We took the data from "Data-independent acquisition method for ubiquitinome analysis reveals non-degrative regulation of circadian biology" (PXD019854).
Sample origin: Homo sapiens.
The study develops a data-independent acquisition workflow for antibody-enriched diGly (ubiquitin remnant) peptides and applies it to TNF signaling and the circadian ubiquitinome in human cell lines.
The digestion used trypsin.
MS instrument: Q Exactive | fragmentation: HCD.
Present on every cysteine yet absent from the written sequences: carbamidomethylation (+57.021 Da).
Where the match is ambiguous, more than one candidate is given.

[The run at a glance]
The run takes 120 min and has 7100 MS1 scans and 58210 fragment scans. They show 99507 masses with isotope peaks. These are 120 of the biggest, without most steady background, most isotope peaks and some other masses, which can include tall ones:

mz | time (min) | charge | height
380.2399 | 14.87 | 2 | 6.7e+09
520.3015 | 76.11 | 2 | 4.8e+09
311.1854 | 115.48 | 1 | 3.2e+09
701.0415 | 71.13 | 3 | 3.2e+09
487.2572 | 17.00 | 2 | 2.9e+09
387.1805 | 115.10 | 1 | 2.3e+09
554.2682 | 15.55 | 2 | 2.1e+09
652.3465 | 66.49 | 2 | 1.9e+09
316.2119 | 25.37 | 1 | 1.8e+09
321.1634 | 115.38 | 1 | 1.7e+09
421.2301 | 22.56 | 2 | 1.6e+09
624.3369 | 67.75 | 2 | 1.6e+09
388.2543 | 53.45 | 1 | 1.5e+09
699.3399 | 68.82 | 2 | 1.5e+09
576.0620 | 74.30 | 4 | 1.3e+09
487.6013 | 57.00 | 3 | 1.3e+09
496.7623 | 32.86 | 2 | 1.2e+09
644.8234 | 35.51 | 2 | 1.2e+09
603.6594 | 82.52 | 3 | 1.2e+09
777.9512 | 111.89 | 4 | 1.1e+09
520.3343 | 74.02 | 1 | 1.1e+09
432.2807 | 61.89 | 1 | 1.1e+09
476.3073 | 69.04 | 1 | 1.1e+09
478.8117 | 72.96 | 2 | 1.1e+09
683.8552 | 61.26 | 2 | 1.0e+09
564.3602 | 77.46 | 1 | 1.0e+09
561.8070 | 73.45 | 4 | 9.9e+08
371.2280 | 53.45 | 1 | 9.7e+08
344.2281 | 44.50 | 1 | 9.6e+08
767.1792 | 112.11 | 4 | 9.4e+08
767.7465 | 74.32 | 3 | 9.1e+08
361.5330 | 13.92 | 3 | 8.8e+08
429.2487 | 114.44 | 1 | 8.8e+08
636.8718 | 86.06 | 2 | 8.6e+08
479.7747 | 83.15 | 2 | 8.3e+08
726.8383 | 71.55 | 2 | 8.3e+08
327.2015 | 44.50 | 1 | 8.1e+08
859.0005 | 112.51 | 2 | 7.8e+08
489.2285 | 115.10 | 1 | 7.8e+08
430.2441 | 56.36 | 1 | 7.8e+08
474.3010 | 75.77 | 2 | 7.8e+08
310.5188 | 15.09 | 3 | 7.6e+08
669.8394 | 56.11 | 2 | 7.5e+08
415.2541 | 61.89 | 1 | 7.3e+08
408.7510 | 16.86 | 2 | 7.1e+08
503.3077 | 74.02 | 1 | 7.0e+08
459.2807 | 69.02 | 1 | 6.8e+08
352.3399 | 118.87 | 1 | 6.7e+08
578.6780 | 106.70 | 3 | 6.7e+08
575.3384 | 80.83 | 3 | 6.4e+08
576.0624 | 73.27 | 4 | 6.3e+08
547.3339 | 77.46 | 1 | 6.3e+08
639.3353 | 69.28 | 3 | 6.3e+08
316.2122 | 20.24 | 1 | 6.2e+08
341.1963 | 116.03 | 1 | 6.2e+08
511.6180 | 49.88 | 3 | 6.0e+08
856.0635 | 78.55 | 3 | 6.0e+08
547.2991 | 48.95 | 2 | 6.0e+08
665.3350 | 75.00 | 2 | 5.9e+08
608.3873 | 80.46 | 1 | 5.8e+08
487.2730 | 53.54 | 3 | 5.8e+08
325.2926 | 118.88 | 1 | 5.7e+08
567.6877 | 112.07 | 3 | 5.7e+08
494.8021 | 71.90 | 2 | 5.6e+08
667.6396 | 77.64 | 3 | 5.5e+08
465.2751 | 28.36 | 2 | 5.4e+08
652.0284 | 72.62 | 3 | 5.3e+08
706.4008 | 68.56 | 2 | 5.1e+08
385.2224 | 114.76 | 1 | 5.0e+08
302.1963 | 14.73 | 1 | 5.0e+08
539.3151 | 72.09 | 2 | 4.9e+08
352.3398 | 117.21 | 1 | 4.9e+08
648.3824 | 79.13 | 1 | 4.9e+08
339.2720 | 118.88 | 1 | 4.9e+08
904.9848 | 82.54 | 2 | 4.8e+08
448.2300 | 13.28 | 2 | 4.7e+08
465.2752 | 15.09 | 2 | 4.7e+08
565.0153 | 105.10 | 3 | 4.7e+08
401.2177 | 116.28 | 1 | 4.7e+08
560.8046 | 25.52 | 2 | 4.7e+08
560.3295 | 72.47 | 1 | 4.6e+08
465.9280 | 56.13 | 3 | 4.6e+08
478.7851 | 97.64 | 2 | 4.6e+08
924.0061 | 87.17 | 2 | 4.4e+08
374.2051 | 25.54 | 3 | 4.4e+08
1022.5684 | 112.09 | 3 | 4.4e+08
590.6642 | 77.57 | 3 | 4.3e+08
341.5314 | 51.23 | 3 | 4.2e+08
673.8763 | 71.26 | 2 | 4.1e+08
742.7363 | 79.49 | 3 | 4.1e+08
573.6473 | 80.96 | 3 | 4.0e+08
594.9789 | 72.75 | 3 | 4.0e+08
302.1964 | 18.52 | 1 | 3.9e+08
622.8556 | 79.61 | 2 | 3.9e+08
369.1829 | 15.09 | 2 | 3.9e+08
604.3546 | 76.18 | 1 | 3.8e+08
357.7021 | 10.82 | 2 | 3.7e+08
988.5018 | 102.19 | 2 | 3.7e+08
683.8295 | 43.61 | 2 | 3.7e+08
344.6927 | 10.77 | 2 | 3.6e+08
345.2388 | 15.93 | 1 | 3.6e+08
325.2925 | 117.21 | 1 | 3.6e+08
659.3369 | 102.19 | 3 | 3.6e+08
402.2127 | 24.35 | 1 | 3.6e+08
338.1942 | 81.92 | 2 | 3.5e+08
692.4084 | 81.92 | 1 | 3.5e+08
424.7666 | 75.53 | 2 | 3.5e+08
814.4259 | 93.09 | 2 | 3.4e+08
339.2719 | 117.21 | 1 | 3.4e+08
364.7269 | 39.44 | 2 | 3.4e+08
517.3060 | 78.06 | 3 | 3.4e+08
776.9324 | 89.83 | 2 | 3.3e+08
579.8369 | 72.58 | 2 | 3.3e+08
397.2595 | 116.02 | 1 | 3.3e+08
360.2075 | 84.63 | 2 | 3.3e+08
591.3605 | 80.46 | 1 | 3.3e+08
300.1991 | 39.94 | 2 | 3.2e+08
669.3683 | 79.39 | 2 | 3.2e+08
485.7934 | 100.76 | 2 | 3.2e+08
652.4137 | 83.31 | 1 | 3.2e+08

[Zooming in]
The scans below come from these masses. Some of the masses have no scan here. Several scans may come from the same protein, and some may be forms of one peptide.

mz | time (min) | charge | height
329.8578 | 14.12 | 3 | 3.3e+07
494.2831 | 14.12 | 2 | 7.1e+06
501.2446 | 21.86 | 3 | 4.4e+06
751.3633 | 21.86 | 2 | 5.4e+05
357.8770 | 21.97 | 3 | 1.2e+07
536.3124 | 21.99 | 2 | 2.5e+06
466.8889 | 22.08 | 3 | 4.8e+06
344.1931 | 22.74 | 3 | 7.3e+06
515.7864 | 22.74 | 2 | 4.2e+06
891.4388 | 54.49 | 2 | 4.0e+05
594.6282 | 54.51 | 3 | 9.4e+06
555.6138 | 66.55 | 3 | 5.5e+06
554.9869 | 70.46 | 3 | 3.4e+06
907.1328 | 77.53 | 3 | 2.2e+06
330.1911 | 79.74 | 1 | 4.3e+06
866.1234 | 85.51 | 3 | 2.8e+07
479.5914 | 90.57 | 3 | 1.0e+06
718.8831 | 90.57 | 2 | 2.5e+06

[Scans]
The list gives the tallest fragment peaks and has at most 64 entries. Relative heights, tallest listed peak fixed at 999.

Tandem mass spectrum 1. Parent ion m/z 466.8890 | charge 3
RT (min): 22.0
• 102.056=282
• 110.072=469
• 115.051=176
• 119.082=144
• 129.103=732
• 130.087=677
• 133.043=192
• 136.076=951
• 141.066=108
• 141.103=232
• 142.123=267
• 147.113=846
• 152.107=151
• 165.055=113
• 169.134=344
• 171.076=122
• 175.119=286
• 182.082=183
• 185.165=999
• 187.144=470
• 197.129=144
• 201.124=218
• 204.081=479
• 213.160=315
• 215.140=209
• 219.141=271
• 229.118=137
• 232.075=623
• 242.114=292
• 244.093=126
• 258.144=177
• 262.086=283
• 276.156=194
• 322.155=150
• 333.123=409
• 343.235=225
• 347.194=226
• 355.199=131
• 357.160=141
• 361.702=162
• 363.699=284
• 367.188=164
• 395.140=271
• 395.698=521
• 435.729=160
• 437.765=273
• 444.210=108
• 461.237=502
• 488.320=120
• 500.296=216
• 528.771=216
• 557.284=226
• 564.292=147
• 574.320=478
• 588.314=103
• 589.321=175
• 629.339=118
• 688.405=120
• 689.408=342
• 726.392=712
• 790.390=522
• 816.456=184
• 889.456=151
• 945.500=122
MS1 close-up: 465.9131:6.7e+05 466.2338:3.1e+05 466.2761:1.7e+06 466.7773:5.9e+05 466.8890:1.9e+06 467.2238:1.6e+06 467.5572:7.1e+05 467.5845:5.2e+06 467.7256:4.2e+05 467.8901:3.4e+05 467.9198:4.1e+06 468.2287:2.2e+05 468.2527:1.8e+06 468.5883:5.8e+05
Assigned peaks:
ion	m/z
y1	175.119
y2	322.155
y3	564.292
y5	790.390
y5²⁺	395.698
b2	215.140
y3-CH4SO	500.296
y4-CH4SO	629.339
y5-CH4SO	726.392
y5-CH4SO²⁺	363.699
y6-CH4SO	889.456
b2-H2O	197.129
b3-H2O	357.160
a2	187.144
E immonium	102.056
C(cam) immonium	133.043
Y immonium	136.076
Suggested sequence: LTCAYPEK[GG]M[Oxidation]R, almost certain

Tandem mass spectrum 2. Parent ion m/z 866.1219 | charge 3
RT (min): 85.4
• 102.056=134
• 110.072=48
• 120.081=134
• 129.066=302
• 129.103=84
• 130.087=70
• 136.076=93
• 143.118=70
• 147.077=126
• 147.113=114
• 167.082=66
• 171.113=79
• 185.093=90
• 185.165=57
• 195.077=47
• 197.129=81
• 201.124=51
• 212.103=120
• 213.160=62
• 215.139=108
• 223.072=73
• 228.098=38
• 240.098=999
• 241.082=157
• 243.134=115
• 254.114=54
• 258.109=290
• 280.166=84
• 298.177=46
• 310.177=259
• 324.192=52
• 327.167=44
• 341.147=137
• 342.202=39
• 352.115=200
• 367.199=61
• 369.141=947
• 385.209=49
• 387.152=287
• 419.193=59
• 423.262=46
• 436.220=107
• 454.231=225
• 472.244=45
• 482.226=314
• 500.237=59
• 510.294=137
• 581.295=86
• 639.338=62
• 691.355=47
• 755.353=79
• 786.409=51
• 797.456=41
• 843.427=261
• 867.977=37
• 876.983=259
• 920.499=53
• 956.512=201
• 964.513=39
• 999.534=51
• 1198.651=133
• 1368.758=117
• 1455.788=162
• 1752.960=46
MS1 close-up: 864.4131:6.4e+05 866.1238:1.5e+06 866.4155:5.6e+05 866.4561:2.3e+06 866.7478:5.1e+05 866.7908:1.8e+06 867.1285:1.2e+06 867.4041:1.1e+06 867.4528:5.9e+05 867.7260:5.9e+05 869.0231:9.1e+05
Assigned peaks:
ion	m/z
y1	147.113
y2	310.177
y3	423.262
y4	510.294
y5	639.338
y6	786.409
y7	843.427
y8	956.512
y9	1198.651
y11	1368.758
y12	1455.788
y15	1752.960
y15²⁺	876.983
y16²⁺	920.499
y18²⁺	999.534
b2	258.109
b3	387.152
b4	500.237
y1-H2O	129.103
y1-NH3	130.087
y2-NH3²⁺	147.077
y15-H2O²⁺	867.977
b2-H2O	240.098
b2-NH3	241.082
b3-H2O	369.141
b4-H2O	482.226
b5-H2O	581.295
a1	102.056
a4	472.244
internal VA-CO	143.118
internal SP-H2O	167.082
internal VA	171.113
internal SP	185.093
internal IV-CO	185.165
internal SL	201.124
internal IV	213.160
internal EI-CO	215.139
internal EI	243.134
internal PSL-H2O	280.166
internal PSL	298.177
internal EIV-H2O	324.192
internal EIV	342.202
internal SPSL	385.209
F immonium	120.081
Y immonium	136.076
Suggested sequence: EQEIVASSPSLSGLK[GG]LGFESIYK, almost certain

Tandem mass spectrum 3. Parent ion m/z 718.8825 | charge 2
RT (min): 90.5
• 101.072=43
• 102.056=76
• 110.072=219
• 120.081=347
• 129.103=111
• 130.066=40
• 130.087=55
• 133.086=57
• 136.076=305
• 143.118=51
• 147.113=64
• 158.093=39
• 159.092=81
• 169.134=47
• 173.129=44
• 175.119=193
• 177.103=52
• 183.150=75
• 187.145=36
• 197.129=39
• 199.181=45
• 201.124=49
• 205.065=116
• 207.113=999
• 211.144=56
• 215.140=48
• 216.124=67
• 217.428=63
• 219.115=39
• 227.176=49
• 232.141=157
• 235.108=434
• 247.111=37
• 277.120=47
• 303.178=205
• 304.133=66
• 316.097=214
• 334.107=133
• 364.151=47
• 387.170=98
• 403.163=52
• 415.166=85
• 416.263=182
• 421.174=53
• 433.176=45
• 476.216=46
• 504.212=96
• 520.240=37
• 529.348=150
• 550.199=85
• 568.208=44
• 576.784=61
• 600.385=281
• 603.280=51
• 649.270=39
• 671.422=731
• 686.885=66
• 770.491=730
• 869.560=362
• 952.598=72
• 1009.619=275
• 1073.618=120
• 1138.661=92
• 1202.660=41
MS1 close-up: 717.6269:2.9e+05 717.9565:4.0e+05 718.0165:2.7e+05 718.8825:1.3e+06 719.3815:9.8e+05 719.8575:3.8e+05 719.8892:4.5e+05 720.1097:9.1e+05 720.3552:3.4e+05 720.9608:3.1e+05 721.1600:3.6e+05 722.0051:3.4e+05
Assigned peaks:
ion	m/z
y1	175.119
y2	232.141
y3	303.178
y4	416.263
y5	529.348
y6	600.385
y7	671.422
y8	770.491
y9	869.560
y11	1073.618
y12	1202.660
b2	235.108
b3	364.151
b4	421.174
b5	568.208
y1-NH3	158.093
y10-CH4SO	952.598
y11-CH4SO	1009.619
y12-CH4SO	1138.661
b4-H2O	403.163
b5-CH4SO	504.212
b5-H2O	550.199
b6-CH4SO	603.280
b6-H2O	649.270
a2	207.113
precursor-CH4SO²⁺	686.885
internal LL-CO	199.181
internal GM[Oxidation]	205.065
internal M[Oxidation]V-CO	219.115
internal LL	227.176
internal M[Oxidation]V	247.111
internal FE	277.120
internal GM[Oxidation]V	304.133
internal EGM[Oxidation]-H2O	316.097
internal EGM[Oxidation]	334.107
internal EGM[Oxidation]V	433.176
E immonium	102.056
F immonium	120.081
Suggested sequence: SFEGM[Oxidation]VVAALLAGR, almost certain

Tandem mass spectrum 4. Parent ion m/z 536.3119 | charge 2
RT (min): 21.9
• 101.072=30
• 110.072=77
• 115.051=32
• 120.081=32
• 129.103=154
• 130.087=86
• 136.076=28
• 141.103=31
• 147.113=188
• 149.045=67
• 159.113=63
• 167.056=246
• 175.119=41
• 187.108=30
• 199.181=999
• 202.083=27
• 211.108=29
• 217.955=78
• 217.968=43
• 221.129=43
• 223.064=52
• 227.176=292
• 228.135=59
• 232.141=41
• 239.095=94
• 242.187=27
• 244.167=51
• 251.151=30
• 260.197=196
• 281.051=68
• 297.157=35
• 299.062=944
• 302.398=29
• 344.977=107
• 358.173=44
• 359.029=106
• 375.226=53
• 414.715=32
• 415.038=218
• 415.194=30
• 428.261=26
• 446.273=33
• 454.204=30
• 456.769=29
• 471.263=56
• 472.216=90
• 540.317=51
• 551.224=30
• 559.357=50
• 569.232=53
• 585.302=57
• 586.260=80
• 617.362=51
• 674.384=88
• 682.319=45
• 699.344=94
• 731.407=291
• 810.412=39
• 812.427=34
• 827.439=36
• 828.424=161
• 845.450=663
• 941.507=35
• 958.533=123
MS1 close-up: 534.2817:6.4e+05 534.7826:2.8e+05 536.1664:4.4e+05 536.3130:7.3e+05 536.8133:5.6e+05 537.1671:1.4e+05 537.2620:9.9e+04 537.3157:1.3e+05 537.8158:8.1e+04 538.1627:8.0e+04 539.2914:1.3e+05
Assigned peaks:
ion	m/z
y1	147.113
y2	260.197
y3	375.226
y4	617.362
y5	674.384
y6	731.407
y7	845.450
y8	958.533
b2	227.176
b7	812.427
y1-H2O	129.103
y1-NH3	130.087
y2-H2O	242.187
y7-H2O	827.439
y7-NH3	828.424
y7-NH3²⁺	414.715
y8-NH3	941.507
a2	199.181
internal GG	115.051
internal LN	228.135
internal K[GG]D	358.173
internal GK[GG]D	415.194
internal GGK[GG]D	472.216
Suggested sequence: ILNGGK[GG]DIK, almost certain

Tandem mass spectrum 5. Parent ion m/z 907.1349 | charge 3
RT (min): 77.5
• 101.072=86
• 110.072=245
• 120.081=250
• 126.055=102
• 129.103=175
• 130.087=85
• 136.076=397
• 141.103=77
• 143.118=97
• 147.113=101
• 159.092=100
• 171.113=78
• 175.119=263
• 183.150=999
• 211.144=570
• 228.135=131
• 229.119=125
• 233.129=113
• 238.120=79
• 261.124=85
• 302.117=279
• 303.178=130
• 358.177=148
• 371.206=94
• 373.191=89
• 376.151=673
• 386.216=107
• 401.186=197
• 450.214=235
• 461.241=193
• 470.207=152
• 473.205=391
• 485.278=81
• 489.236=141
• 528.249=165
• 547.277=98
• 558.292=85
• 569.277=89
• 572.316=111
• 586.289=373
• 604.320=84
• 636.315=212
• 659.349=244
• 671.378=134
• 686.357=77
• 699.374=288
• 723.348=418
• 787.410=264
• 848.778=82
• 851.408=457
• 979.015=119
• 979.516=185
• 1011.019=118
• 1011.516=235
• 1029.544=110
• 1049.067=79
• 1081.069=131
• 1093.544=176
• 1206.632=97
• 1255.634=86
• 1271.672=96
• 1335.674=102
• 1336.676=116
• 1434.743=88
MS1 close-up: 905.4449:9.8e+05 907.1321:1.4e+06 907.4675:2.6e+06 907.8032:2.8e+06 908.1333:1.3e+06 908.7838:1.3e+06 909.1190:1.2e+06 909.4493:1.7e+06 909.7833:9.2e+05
Assigned peaks:
ion	m/z
y1	175.119
y2	303.178
y3	450.214
y5	636.315
y6	723.348
y7	851.408
y8	1093.544
y8²⁺	547.277
y9	1206.632
y10	1335.674
y11	1434.743
y17²⁺	1011.019
b2	211.144
b5	586.289
b6	699.374
y3-CH4SO	386.216
y5-CH4SO	572.316
y6-CH4SO	659.349
y7-CH4SO	787.410
y8-CH4SO	1029.544
y10-CH4SO	1271.672
y17-CH4SO²⁺	979.015
a2	183.150
a5	558.292
a6	671.378
internal DI	229.119
internal PY-CO	233.129
internal PY	261.124
internal PGM[Oxidation]	302.117
internal PPY	358.177
internal K[GG]Q	371.206
internal PYD	376.151
internal PGM[Oxidation]V	401.186
internal PPYD	473.205
internal PYDI	489.236
Q immonium	101.072
Y immonium	136.076
y17-CH4SO²⁺ M+1	979.516
y17²⁺ M+1	1011.516
y10 M+1	1336.676
Suggested sequence: LPPYDIPGM[Oxidation]VSVVELK[GG]QSSVM[Oxidation]QR, almost certain

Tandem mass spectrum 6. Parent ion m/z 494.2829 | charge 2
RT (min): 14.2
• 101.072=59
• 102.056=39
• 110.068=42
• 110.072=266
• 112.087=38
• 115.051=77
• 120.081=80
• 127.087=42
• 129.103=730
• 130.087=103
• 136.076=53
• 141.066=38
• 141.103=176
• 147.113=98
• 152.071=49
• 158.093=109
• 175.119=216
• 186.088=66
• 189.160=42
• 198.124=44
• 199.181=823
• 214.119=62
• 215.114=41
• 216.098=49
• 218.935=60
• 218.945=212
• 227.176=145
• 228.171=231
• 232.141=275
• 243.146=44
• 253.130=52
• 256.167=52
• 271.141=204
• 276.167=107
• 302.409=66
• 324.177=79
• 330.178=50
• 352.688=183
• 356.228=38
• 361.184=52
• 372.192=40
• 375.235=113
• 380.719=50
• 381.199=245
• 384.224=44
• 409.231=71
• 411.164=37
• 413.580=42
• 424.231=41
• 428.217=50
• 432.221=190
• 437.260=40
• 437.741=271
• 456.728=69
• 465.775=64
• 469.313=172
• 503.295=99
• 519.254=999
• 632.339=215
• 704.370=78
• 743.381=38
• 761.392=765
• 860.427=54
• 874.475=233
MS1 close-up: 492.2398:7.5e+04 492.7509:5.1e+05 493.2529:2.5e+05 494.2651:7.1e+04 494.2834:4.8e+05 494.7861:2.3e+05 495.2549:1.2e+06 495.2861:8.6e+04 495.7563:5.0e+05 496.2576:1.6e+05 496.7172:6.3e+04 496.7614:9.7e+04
Assigned peaks:
ion	m/z
y1	175.119
y2	232.141
y3	361.184
y4	432.221
y5	519.254
y6	761.392
y6²⁺	381.199
y7	874.475
y7²⁺	437.741
b2	227.176
b3	469.313
y1-NH3	158.093
y2-NH3	215.114
y6-H2O	743.381
y6-H2O²⁺	372.192
a2	199.181
internal K[GG]S	330.178
internal LK[GG]	356.228
E immonium	102.056
R-NH3 immonium	112.087
Suggested sequence: ILK[GG]SAEGR, almost certain

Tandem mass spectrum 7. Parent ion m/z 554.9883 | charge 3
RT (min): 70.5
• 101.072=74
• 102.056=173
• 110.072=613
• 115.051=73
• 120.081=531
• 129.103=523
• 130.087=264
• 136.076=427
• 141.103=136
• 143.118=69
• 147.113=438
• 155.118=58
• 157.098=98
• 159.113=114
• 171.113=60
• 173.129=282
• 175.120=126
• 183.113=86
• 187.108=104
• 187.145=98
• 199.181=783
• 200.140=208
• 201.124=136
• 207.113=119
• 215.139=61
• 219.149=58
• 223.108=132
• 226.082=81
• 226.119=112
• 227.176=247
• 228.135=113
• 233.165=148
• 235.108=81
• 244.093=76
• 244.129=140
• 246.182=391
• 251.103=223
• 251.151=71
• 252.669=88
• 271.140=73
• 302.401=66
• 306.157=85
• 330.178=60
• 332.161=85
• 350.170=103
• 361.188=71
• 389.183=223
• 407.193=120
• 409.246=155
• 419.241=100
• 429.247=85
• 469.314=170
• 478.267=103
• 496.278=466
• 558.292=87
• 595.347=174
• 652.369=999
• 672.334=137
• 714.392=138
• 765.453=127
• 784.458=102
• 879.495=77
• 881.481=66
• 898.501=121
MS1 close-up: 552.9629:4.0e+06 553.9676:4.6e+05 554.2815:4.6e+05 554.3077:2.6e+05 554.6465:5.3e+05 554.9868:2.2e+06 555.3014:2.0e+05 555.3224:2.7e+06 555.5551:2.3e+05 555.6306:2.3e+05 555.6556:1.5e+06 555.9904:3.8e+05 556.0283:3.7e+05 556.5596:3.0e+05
Assigned peaks:
ion	m/z
y1	147.113
y2	246.182
y3	409.246
y4	496.278
y5	595.347
y6	652.369
y7	765.453
y8	879.495
b2	227.176
b3	469.314
b6	784.458
b7	898.501
y1-H2O	129.103
y1-NH3	130.087
y4-H2O	478.267
b7-NH3	881.481
a2	199.181
internal LG-CO	143.118
internal GV	157.098
internal SV-CO	159.113
internal LG	171.113
internal SV	187.108
internal NL-CO	200.140
internal SY-CO	223.108
internal EN-H2O	226.082
internal GVS-H2O	226.119
internal NL	228.135
internal EN	244.093
internal GVS	244.129
internal SY	251.103
internal K[GG]S	330.178
internal VSY-H2O	332.161
internal VSY	350.170
internal GVSY	407.193
internal K[GG]SV	429.247
internal K[GG]SVE	558.292
E immonium	102.056
Y immonium	136.076
Suggested sequence: LLK[GG]SVENLGVSYVK, almost certain

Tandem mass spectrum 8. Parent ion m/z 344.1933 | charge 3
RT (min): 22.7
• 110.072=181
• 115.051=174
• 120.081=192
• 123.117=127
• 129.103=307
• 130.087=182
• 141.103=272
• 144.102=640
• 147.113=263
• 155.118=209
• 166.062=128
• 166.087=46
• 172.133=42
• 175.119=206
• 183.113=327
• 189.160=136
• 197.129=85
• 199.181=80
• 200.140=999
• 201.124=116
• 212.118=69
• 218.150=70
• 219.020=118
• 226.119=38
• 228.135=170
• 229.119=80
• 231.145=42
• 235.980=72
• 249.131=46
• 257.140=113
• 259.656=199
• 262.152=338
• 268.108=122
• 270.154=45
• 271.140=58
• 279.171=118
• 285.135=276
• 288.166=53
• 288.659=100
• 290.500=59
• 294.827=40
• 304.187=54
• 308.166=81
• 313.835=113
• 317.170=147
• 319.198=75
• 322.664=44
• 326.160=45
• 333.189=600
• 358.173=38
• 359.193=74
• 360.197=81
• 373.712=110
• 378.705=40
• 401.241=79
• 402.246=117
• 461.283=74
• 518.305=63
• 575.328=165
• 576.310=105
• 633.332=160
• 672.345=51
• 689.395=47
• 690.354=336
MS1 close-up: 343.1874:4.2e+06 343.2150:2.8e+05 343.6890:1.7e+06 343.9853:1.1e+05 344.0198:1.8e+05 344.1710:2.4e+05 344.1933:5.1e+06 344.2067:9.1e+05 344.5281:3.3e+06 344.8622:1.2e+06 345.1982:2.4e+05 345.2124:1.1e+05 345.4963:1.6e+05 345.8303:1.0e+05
Assigned peaks:
ion	m/z
y1	175.119
y2	262.152
y3	333.189
y4	575.328
y4²⁺	288.166
y5	690.354
b2	228.135
y5-H2O	672.345
a2	200.140
Suggested sequence: NIIDK[GG]ASR, almost certain

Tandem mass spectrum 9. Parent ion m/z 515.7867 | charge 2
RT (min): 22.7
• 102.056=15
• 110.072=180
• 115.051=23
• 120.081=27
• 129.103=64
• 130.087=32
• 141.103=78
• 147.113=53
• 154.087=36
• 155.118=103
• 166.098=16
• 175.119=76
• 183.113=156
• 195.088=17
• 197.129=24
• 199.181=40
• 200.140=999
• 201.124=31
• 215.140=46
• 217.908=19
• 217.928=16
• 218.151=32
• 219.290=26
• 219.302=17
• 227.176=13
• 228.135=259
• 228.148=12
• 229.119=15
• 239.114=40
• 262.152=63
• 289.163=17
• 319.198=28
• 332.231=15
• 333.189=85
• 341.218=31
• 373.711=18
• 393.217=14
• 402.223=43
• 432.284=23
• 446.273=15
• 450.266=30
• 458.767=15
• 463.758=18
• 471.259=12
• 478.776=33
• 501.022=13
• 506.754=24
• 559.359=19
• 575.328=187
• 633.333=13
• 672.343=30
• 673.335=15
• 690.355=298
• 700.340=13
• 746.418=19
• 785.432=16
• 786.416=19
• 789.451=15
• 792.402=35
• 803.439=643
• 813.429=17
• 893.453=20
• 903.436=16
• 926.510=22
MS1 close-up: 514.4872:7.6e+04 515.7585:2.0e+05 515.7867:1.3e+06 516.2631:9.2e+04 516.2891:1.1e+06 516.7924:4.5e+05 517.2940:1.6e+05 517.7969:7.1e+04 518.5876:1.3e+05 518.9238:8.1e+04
The same neutral mass as scan 8, in a different charge state and at about the same time. Shared peaks include that scan's b2, y1, y2, y3, y4 and y5.
Assigned peaks:
ion	m/z
y1	175.119
y2	262.152
y3	333.189
y4	575.328
y5	690.355
y6	803.439
y6²⁺	402.223
y7²⁺	458.767
b2	228.135
b3	341.218
y5-H2O	672.343
y5-NH3	673.335
y6-H2O	785.432
y6-NH3	786.416
y6-H2O²⁺	393.217
a2	200.140
internal II-CO	199.181
internal ID-CO	201.124
internal II	227.176
internal ID	229.119
internal IDK[GG]	471.259
Suggested sequence: NIIDK[GG]ASR, almost certain

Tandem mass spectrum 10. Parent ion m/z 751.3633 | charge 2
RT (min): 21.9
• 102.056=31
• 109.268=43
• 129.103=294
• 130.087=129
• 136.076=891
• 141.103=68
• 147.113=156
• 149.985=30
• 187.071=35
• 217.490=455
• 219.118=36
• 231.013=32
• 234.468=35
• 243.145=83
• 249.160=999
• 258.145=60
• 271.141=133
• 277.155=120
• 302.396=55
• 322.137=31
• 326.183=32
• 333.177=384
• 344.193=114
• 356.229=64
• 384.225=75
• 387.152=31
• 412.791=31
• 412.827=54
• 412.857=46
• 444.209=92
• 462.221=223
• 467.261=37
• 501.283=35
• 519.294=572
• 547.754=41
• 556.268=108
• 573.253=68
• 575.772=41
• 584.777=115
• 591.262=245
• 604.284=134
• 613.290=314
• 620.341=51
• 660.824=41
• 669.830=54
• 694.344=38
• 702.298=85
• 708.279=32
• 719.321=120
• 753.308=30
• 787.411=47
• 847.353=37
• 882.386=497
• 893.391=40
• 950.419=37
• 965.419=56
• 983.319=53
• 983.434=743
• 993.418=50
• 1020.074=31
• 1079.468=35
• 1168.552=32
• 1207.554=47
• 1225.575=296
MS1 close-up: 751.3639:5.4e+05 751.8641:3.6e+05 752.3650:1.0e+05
Assigned peaks:
ion	m/z
y1	147.113
y3	333.177
y4	462.221
y5	591.262
y6	719.321
y7	882.386
y8	983.434
y9	1225.575
y9²⁺	613.290
y10²⁺	669.830
b2	277.155
b3	519.294
b4	620.341
y1-H2O	129.103
y1-NH3	130.087
y2-H2O	258.145
y4-H2O	444.209
y5-H2O	573.253
y6-NH3	702.298
y8-H2O	965.419
y9-H2O	1207.554
y9-H2O²⁺	604.284
y10-H2O²⁺	660.824
b3-H2O	501.283
a2	249.160
internal EG	187.071
internal K[GG]T-H2O	326.183
internal K[GG]T	344.193
internal LK[GG]	356.229
internal QEE	387.152
E immonium	102.056
Y immonium	136.076
Suggested sequence: YLK[GG]TYQEEGEK, almost certain

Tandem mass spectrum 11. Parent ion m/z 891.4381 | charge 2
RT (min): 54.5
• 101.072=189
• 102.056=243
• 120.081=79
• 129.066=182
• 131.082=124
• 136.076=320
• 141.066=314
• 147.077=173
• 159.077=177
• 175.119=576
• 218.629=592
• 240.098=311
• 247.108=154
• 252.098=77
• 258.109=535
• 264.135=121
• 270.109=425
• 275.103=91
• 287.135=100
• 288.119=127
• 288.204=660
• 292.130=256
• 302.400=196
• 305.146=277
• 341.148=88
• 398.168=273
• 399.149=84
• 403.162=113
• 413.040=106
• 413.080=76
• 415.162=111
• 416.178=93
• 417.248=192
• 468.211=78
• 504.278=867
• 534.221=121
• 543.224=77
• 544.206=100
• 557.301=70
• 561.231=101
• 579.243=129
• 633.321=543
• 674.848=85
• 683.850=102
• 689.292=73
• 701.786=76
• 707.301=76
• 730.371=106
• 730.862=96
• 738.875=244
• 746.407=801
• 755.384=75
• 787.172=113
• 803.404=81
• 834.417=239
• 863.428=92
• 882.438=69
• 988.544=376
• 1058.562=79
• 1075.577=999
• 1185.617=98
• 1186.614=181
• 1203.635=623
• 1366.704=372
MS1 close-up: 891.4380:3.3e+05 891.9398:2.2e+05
Assigned peaks:
ion	m/z
y1	175.119
y2	288.204
y3	417.248
y4	504.278
y5	633.321
y6	746.407
y7	988.544
y8	1075.577
y9	1203.635
y10	1366.704
y10²⁺	683.850
b2	159.077
b3	288.119
b4	416.178
b5	579.243
b6	707.301
y9-H2O	1185.617
y9-NH3	1186.614
y10-H2O²⁺	674.848
y11-H2O²⁺	738.875
y12-H2O²⁺	803.404
b2-H2O	141.066
b3-H2O	270.109
b4-H2O	398.168
b4-NH3	399.149
b5-H2O	561.231
b6-H2O	689.292
a2	131.082
precursor-H2O²⁺	882.438
internal EQ-H2O	240.098
internal EQ	258.109
internal QY-CO	264.135
internal QY	292.130
Q immonium	101.072
E immonium	102.056
Y immonium	136.076
Suggested sequence: GTEQYQSK[GG]LESELR, almost certain

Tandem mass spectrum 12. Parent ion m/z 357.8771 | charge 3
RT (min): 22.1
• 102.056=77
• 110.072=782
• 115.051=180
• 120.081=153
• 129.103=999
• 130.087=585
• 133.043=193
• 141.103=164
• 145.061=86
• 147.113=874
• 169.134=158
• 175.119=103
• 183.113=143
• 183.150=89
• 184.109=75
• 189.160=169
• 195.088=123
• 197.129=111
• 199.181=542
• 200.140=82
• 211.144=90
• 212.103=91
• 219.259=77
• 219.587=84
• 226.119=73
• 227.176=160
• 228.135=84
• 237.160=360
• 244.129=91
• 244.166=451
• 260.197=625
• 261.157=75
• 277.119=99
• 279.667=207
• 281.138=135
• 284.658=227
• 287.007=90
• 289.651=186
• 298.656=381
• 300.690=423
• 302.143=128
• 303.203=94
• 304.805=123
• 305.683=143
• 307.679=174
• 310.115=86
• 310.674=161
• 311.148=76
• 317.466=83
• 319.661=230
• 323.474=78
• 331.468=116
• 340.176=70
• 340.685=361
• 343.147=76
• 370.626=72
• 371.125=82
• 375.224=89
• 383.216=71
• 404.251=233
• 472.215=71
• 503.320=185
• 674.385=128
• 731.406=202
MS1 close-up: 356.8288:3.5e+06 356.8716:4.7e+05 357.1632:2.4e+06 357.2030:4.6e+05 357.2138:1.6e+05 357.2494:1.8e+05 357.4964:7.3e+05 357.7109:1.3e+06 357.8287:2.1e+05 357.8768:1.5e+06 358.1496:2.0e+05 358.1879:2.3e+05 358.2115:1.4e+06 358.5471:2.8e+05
The same neutral mass as scan 4, in a different charge state and at about the same time. Shared peaks include that scan's b2, y1, y2, y3, y5 and y6.
Assigned peaks:
ion	m/z
y1	147.113
y2	260.197
y3	375.224
y5	674.385
y6	731.406
b2	227.176
y1-H2O	129.103
y1-NH3	130.087
a2	199.181
internal GGK[GG]D	472.215
Suggested sequence: ILNGGK[GG]DIK, almost certain

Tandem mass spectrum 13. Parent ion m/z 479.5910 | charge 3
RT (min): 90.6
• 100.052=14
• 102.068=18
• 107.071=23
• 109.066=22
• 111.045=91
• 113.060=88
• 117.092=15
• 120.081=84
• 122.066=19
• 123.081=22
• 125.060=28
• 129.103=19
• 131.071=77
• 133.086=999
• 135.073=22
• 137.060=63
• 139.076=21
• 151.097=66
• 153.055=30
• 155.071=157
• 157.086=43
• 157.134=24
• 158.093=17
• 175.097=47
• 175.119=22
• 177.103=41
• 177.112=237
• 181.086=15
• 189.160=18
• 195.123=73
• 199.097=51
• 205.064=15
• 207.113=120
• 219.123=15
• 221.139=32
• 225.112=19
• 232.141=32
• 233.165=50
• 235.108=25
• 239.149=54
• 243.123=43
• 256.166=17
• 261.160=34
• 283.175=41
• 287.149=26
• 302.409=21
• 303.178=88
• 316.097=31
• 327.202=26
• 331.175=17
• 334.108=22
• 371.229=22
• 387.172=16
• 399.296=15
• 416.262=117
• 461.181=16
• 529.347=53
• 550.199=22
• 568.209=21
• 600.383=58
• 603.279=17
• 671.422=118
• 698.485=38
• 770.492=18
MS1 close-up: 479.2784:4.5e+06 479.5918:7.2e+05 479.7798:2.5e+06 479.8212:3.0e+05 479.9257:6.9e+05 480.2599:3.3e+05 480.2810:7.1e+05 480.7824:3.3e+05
Same neutral mass as scan 3, at another charge and at about the same time. Shared peaks include scan 3's y1, y2, y3, y4, y5, y6, y7 and y8.
Assigned peaks:
ion	m/z
y1	175.119
y2	232.141
y3	303.178
y4	416.262
y5	529.347
y6	600.383
y7	671.422
y8	770.492
b2	235.108
b5	568.209
y1-NH3	158.093
b5-H2O	550.199
b6-CH4SO	603.279
a2	207.113
internal AAL	256.166
internal EGM[Oxidation]-H2O	316.097
internal EGM[Oxidation]	334.108
F immonium	120.081
Suggested sequence: SFEGM[Oxidation]VVAALLAGR, almost certain

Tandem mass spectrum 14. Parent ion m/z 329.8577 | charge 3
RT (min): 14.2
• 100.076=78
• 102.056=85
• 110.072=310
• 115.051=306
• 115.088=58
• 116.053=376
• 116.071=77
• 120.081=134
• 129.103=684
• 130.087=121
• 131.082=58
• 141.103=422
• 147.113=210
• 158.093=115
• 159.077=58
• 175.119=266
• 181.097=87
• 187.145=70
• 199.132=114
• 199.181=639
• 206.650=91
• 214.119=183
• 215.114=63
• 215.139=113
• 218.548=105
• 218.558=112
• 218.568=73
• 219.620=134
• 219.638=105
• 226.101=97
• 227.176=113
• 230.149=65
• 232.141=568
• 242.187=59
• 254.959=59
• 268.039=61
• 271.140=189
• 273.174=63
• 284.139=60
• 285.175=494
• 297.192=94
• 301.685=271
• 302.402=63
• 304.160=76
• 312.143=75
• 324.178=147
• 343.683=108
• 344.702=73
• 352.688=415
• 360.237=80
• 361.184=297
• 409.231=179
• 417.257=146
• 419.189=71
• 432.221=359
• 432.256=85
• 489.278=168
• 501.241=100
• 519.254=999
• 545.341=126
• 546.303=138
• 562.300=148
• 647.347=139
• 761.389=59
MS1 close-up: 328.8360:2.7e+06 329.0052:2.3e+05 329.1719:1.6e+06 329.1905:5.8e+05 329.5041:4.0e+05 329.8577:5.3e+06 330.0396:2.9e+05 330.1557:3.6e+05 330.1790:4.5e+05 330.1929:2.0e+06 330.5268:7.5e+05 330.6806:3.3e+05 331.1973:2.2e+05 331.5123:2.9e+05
Same neutral mass as scan 6, in a different charge state and at about the same time. Recurring here: scan 6's b2, y1, y2, y3, y4, y5 and y6.
Assigned peaks:
ion	m/z
y1	175.119
y2	232.141
y3	361.184
y3²⁺	181.097
y4	432.221
y5	519.254
y6	761.389
b2	227.176
y1-NH3	158.093
y2-NH3	215.114
y5-H2O	501.241
a2	199.181
E immonium	102.056
Suggested sequence: ILK[GG]SAEGR, highly likely

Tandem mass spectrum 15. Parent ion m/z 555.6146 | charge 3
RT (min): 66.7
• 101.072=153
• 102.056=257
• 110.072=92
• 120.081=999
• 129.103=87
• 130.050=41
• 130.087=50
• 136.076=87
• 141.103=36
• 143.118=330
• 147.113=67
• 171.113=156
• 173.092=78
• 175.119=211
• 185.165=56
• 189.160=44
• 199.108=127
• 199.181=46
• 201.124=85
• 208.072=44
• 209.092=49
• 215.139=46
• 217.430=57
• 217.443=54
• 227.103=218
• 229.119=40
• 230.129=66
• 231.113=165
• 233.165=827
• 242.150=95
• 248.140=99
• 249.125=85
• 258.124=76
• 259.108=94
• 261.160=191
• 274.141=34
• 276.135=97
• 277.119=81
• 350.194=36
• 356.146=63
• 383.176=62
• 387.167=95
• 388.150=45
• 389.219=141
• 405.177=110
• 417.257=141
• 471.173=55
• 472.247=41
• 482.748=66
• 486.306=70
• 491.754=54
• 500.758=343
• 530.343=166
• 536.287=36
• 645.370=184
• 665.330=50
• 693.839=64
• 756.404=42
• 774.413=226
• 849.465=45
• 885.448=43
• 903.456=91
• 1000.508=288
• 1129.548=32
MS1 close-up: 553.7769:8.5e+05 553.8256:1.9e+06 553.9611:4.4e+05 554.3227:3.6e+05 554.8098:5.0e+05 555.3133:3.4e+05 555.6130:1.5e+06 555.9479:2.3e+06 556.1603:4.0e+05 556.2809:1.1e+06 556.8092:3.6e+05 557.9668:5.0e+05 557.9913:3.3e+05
Assigned peaks:
ion	m/z
y1	175.119
y2	417.257
y3	530.343
y4	645.370
y5	774.413
y6	903.456
y7	1000.508
y7²⁺	500.758
y8	1129.548
b2	261.160
b3	389.219
b4	536.287
b5	665.330
y5-H2O	756.404
y6-H2O	885.448
y7-H2O²⁺	491.754
y10-H2O²⁺	693.839
a2	233.165
internal EP-CO	199.108
internal DI-CO	201.124
internal EP-H2O	209.092
internal EP	227.103
internal DI	229.119
internal IQ	242.150
internal QF-CO	248.140
internal FE-CO	249.125
internal FE-H2O	259.108
internal QF	276.135
internal FE	277.119
internal EPE	356.146
internal QFE-H2O	387.167
internal QFE	405.177
internal PEED	471.173
Q immonium	101.072
E immonium	102.056
F immonium	120.081
Suggested sequence: FIQFEPEEDIK[GG]R, almost certain

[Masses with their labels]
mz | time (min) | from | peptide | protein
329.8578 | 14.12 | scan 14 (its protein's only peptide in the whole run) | ILK[GG]SAEGR | ALAS1 (rests on one peptide)
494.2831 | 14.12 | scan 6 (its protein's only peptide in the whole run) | ILK[GG]SAEGR | ALAS1 (rests on one peptide)
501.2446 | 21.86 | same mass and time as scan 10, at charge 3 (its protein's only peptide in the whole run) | YLK[GG]TYQEEGEK | PNMA2 (rests on one peptide)
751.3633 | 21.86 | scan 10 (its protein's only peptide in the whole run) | YLK[GG]TYQEEGEK | PNMA2 (rests on one peptide)
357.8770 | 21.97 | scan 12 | ILNGGK[GG]DIK | PRIM2
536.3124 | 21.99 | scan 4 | ILNGGK[GG]DIK | PRIM2
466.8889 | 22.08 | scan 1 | LTCAYPEK[GG]M[Oxidation]R | TPBG
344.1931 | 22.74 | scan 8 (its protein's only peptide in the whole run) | NIIDK[GG]ASR | CNOT6 (rests on one peptide)
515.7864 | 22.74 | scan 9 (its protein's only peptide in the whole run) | NIIDK[GG]ASR | CNOT6 (rests on one peptide)
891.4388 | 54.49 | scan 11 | GTEQYQSK[GG]LESELR | PRIM2
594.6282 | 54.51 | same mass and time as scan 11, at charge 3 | GTEQYQSK[GG]LESELR | PRIM2
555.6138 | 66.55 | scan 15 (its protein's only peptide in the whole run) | FIQFEPEEDIK[GG]R | UFSP2 (rests on one peptide)
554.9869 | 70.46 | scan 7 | LLK[GG]SVENLGVSYVK | PRIM2
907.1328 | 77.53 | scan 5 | LPPYDIPGM[Oxidation]VSVVELK[GG]QSSVM[Oxidation]QR | NUP160
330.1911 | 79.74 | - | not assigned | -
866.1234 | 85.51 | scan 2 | EQEIVASSPSLSGLK[GG]LGFESIYK | PRIM2
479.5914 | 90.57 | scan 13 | SFEGM[Oxidation]VVAALLAGR | TPBG
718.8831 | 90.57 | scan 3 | SFEGM[Oxidation]VVAALLAGR | TPBG

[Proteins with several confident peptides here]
- Scans 1, 3 and 13: 2 peptides of Trophoblast glycoprotein (TPBG, Q13641). These scans cover residues 194-207 and 321-330 of its 420 residues.
- Scans 2, 4, 7, 11 and 12: 4 peptides of DNA primase large subunit (PRIM2, P49643). These scans cover residues 52-79, 163-185 and 454-462 of its 509 residues.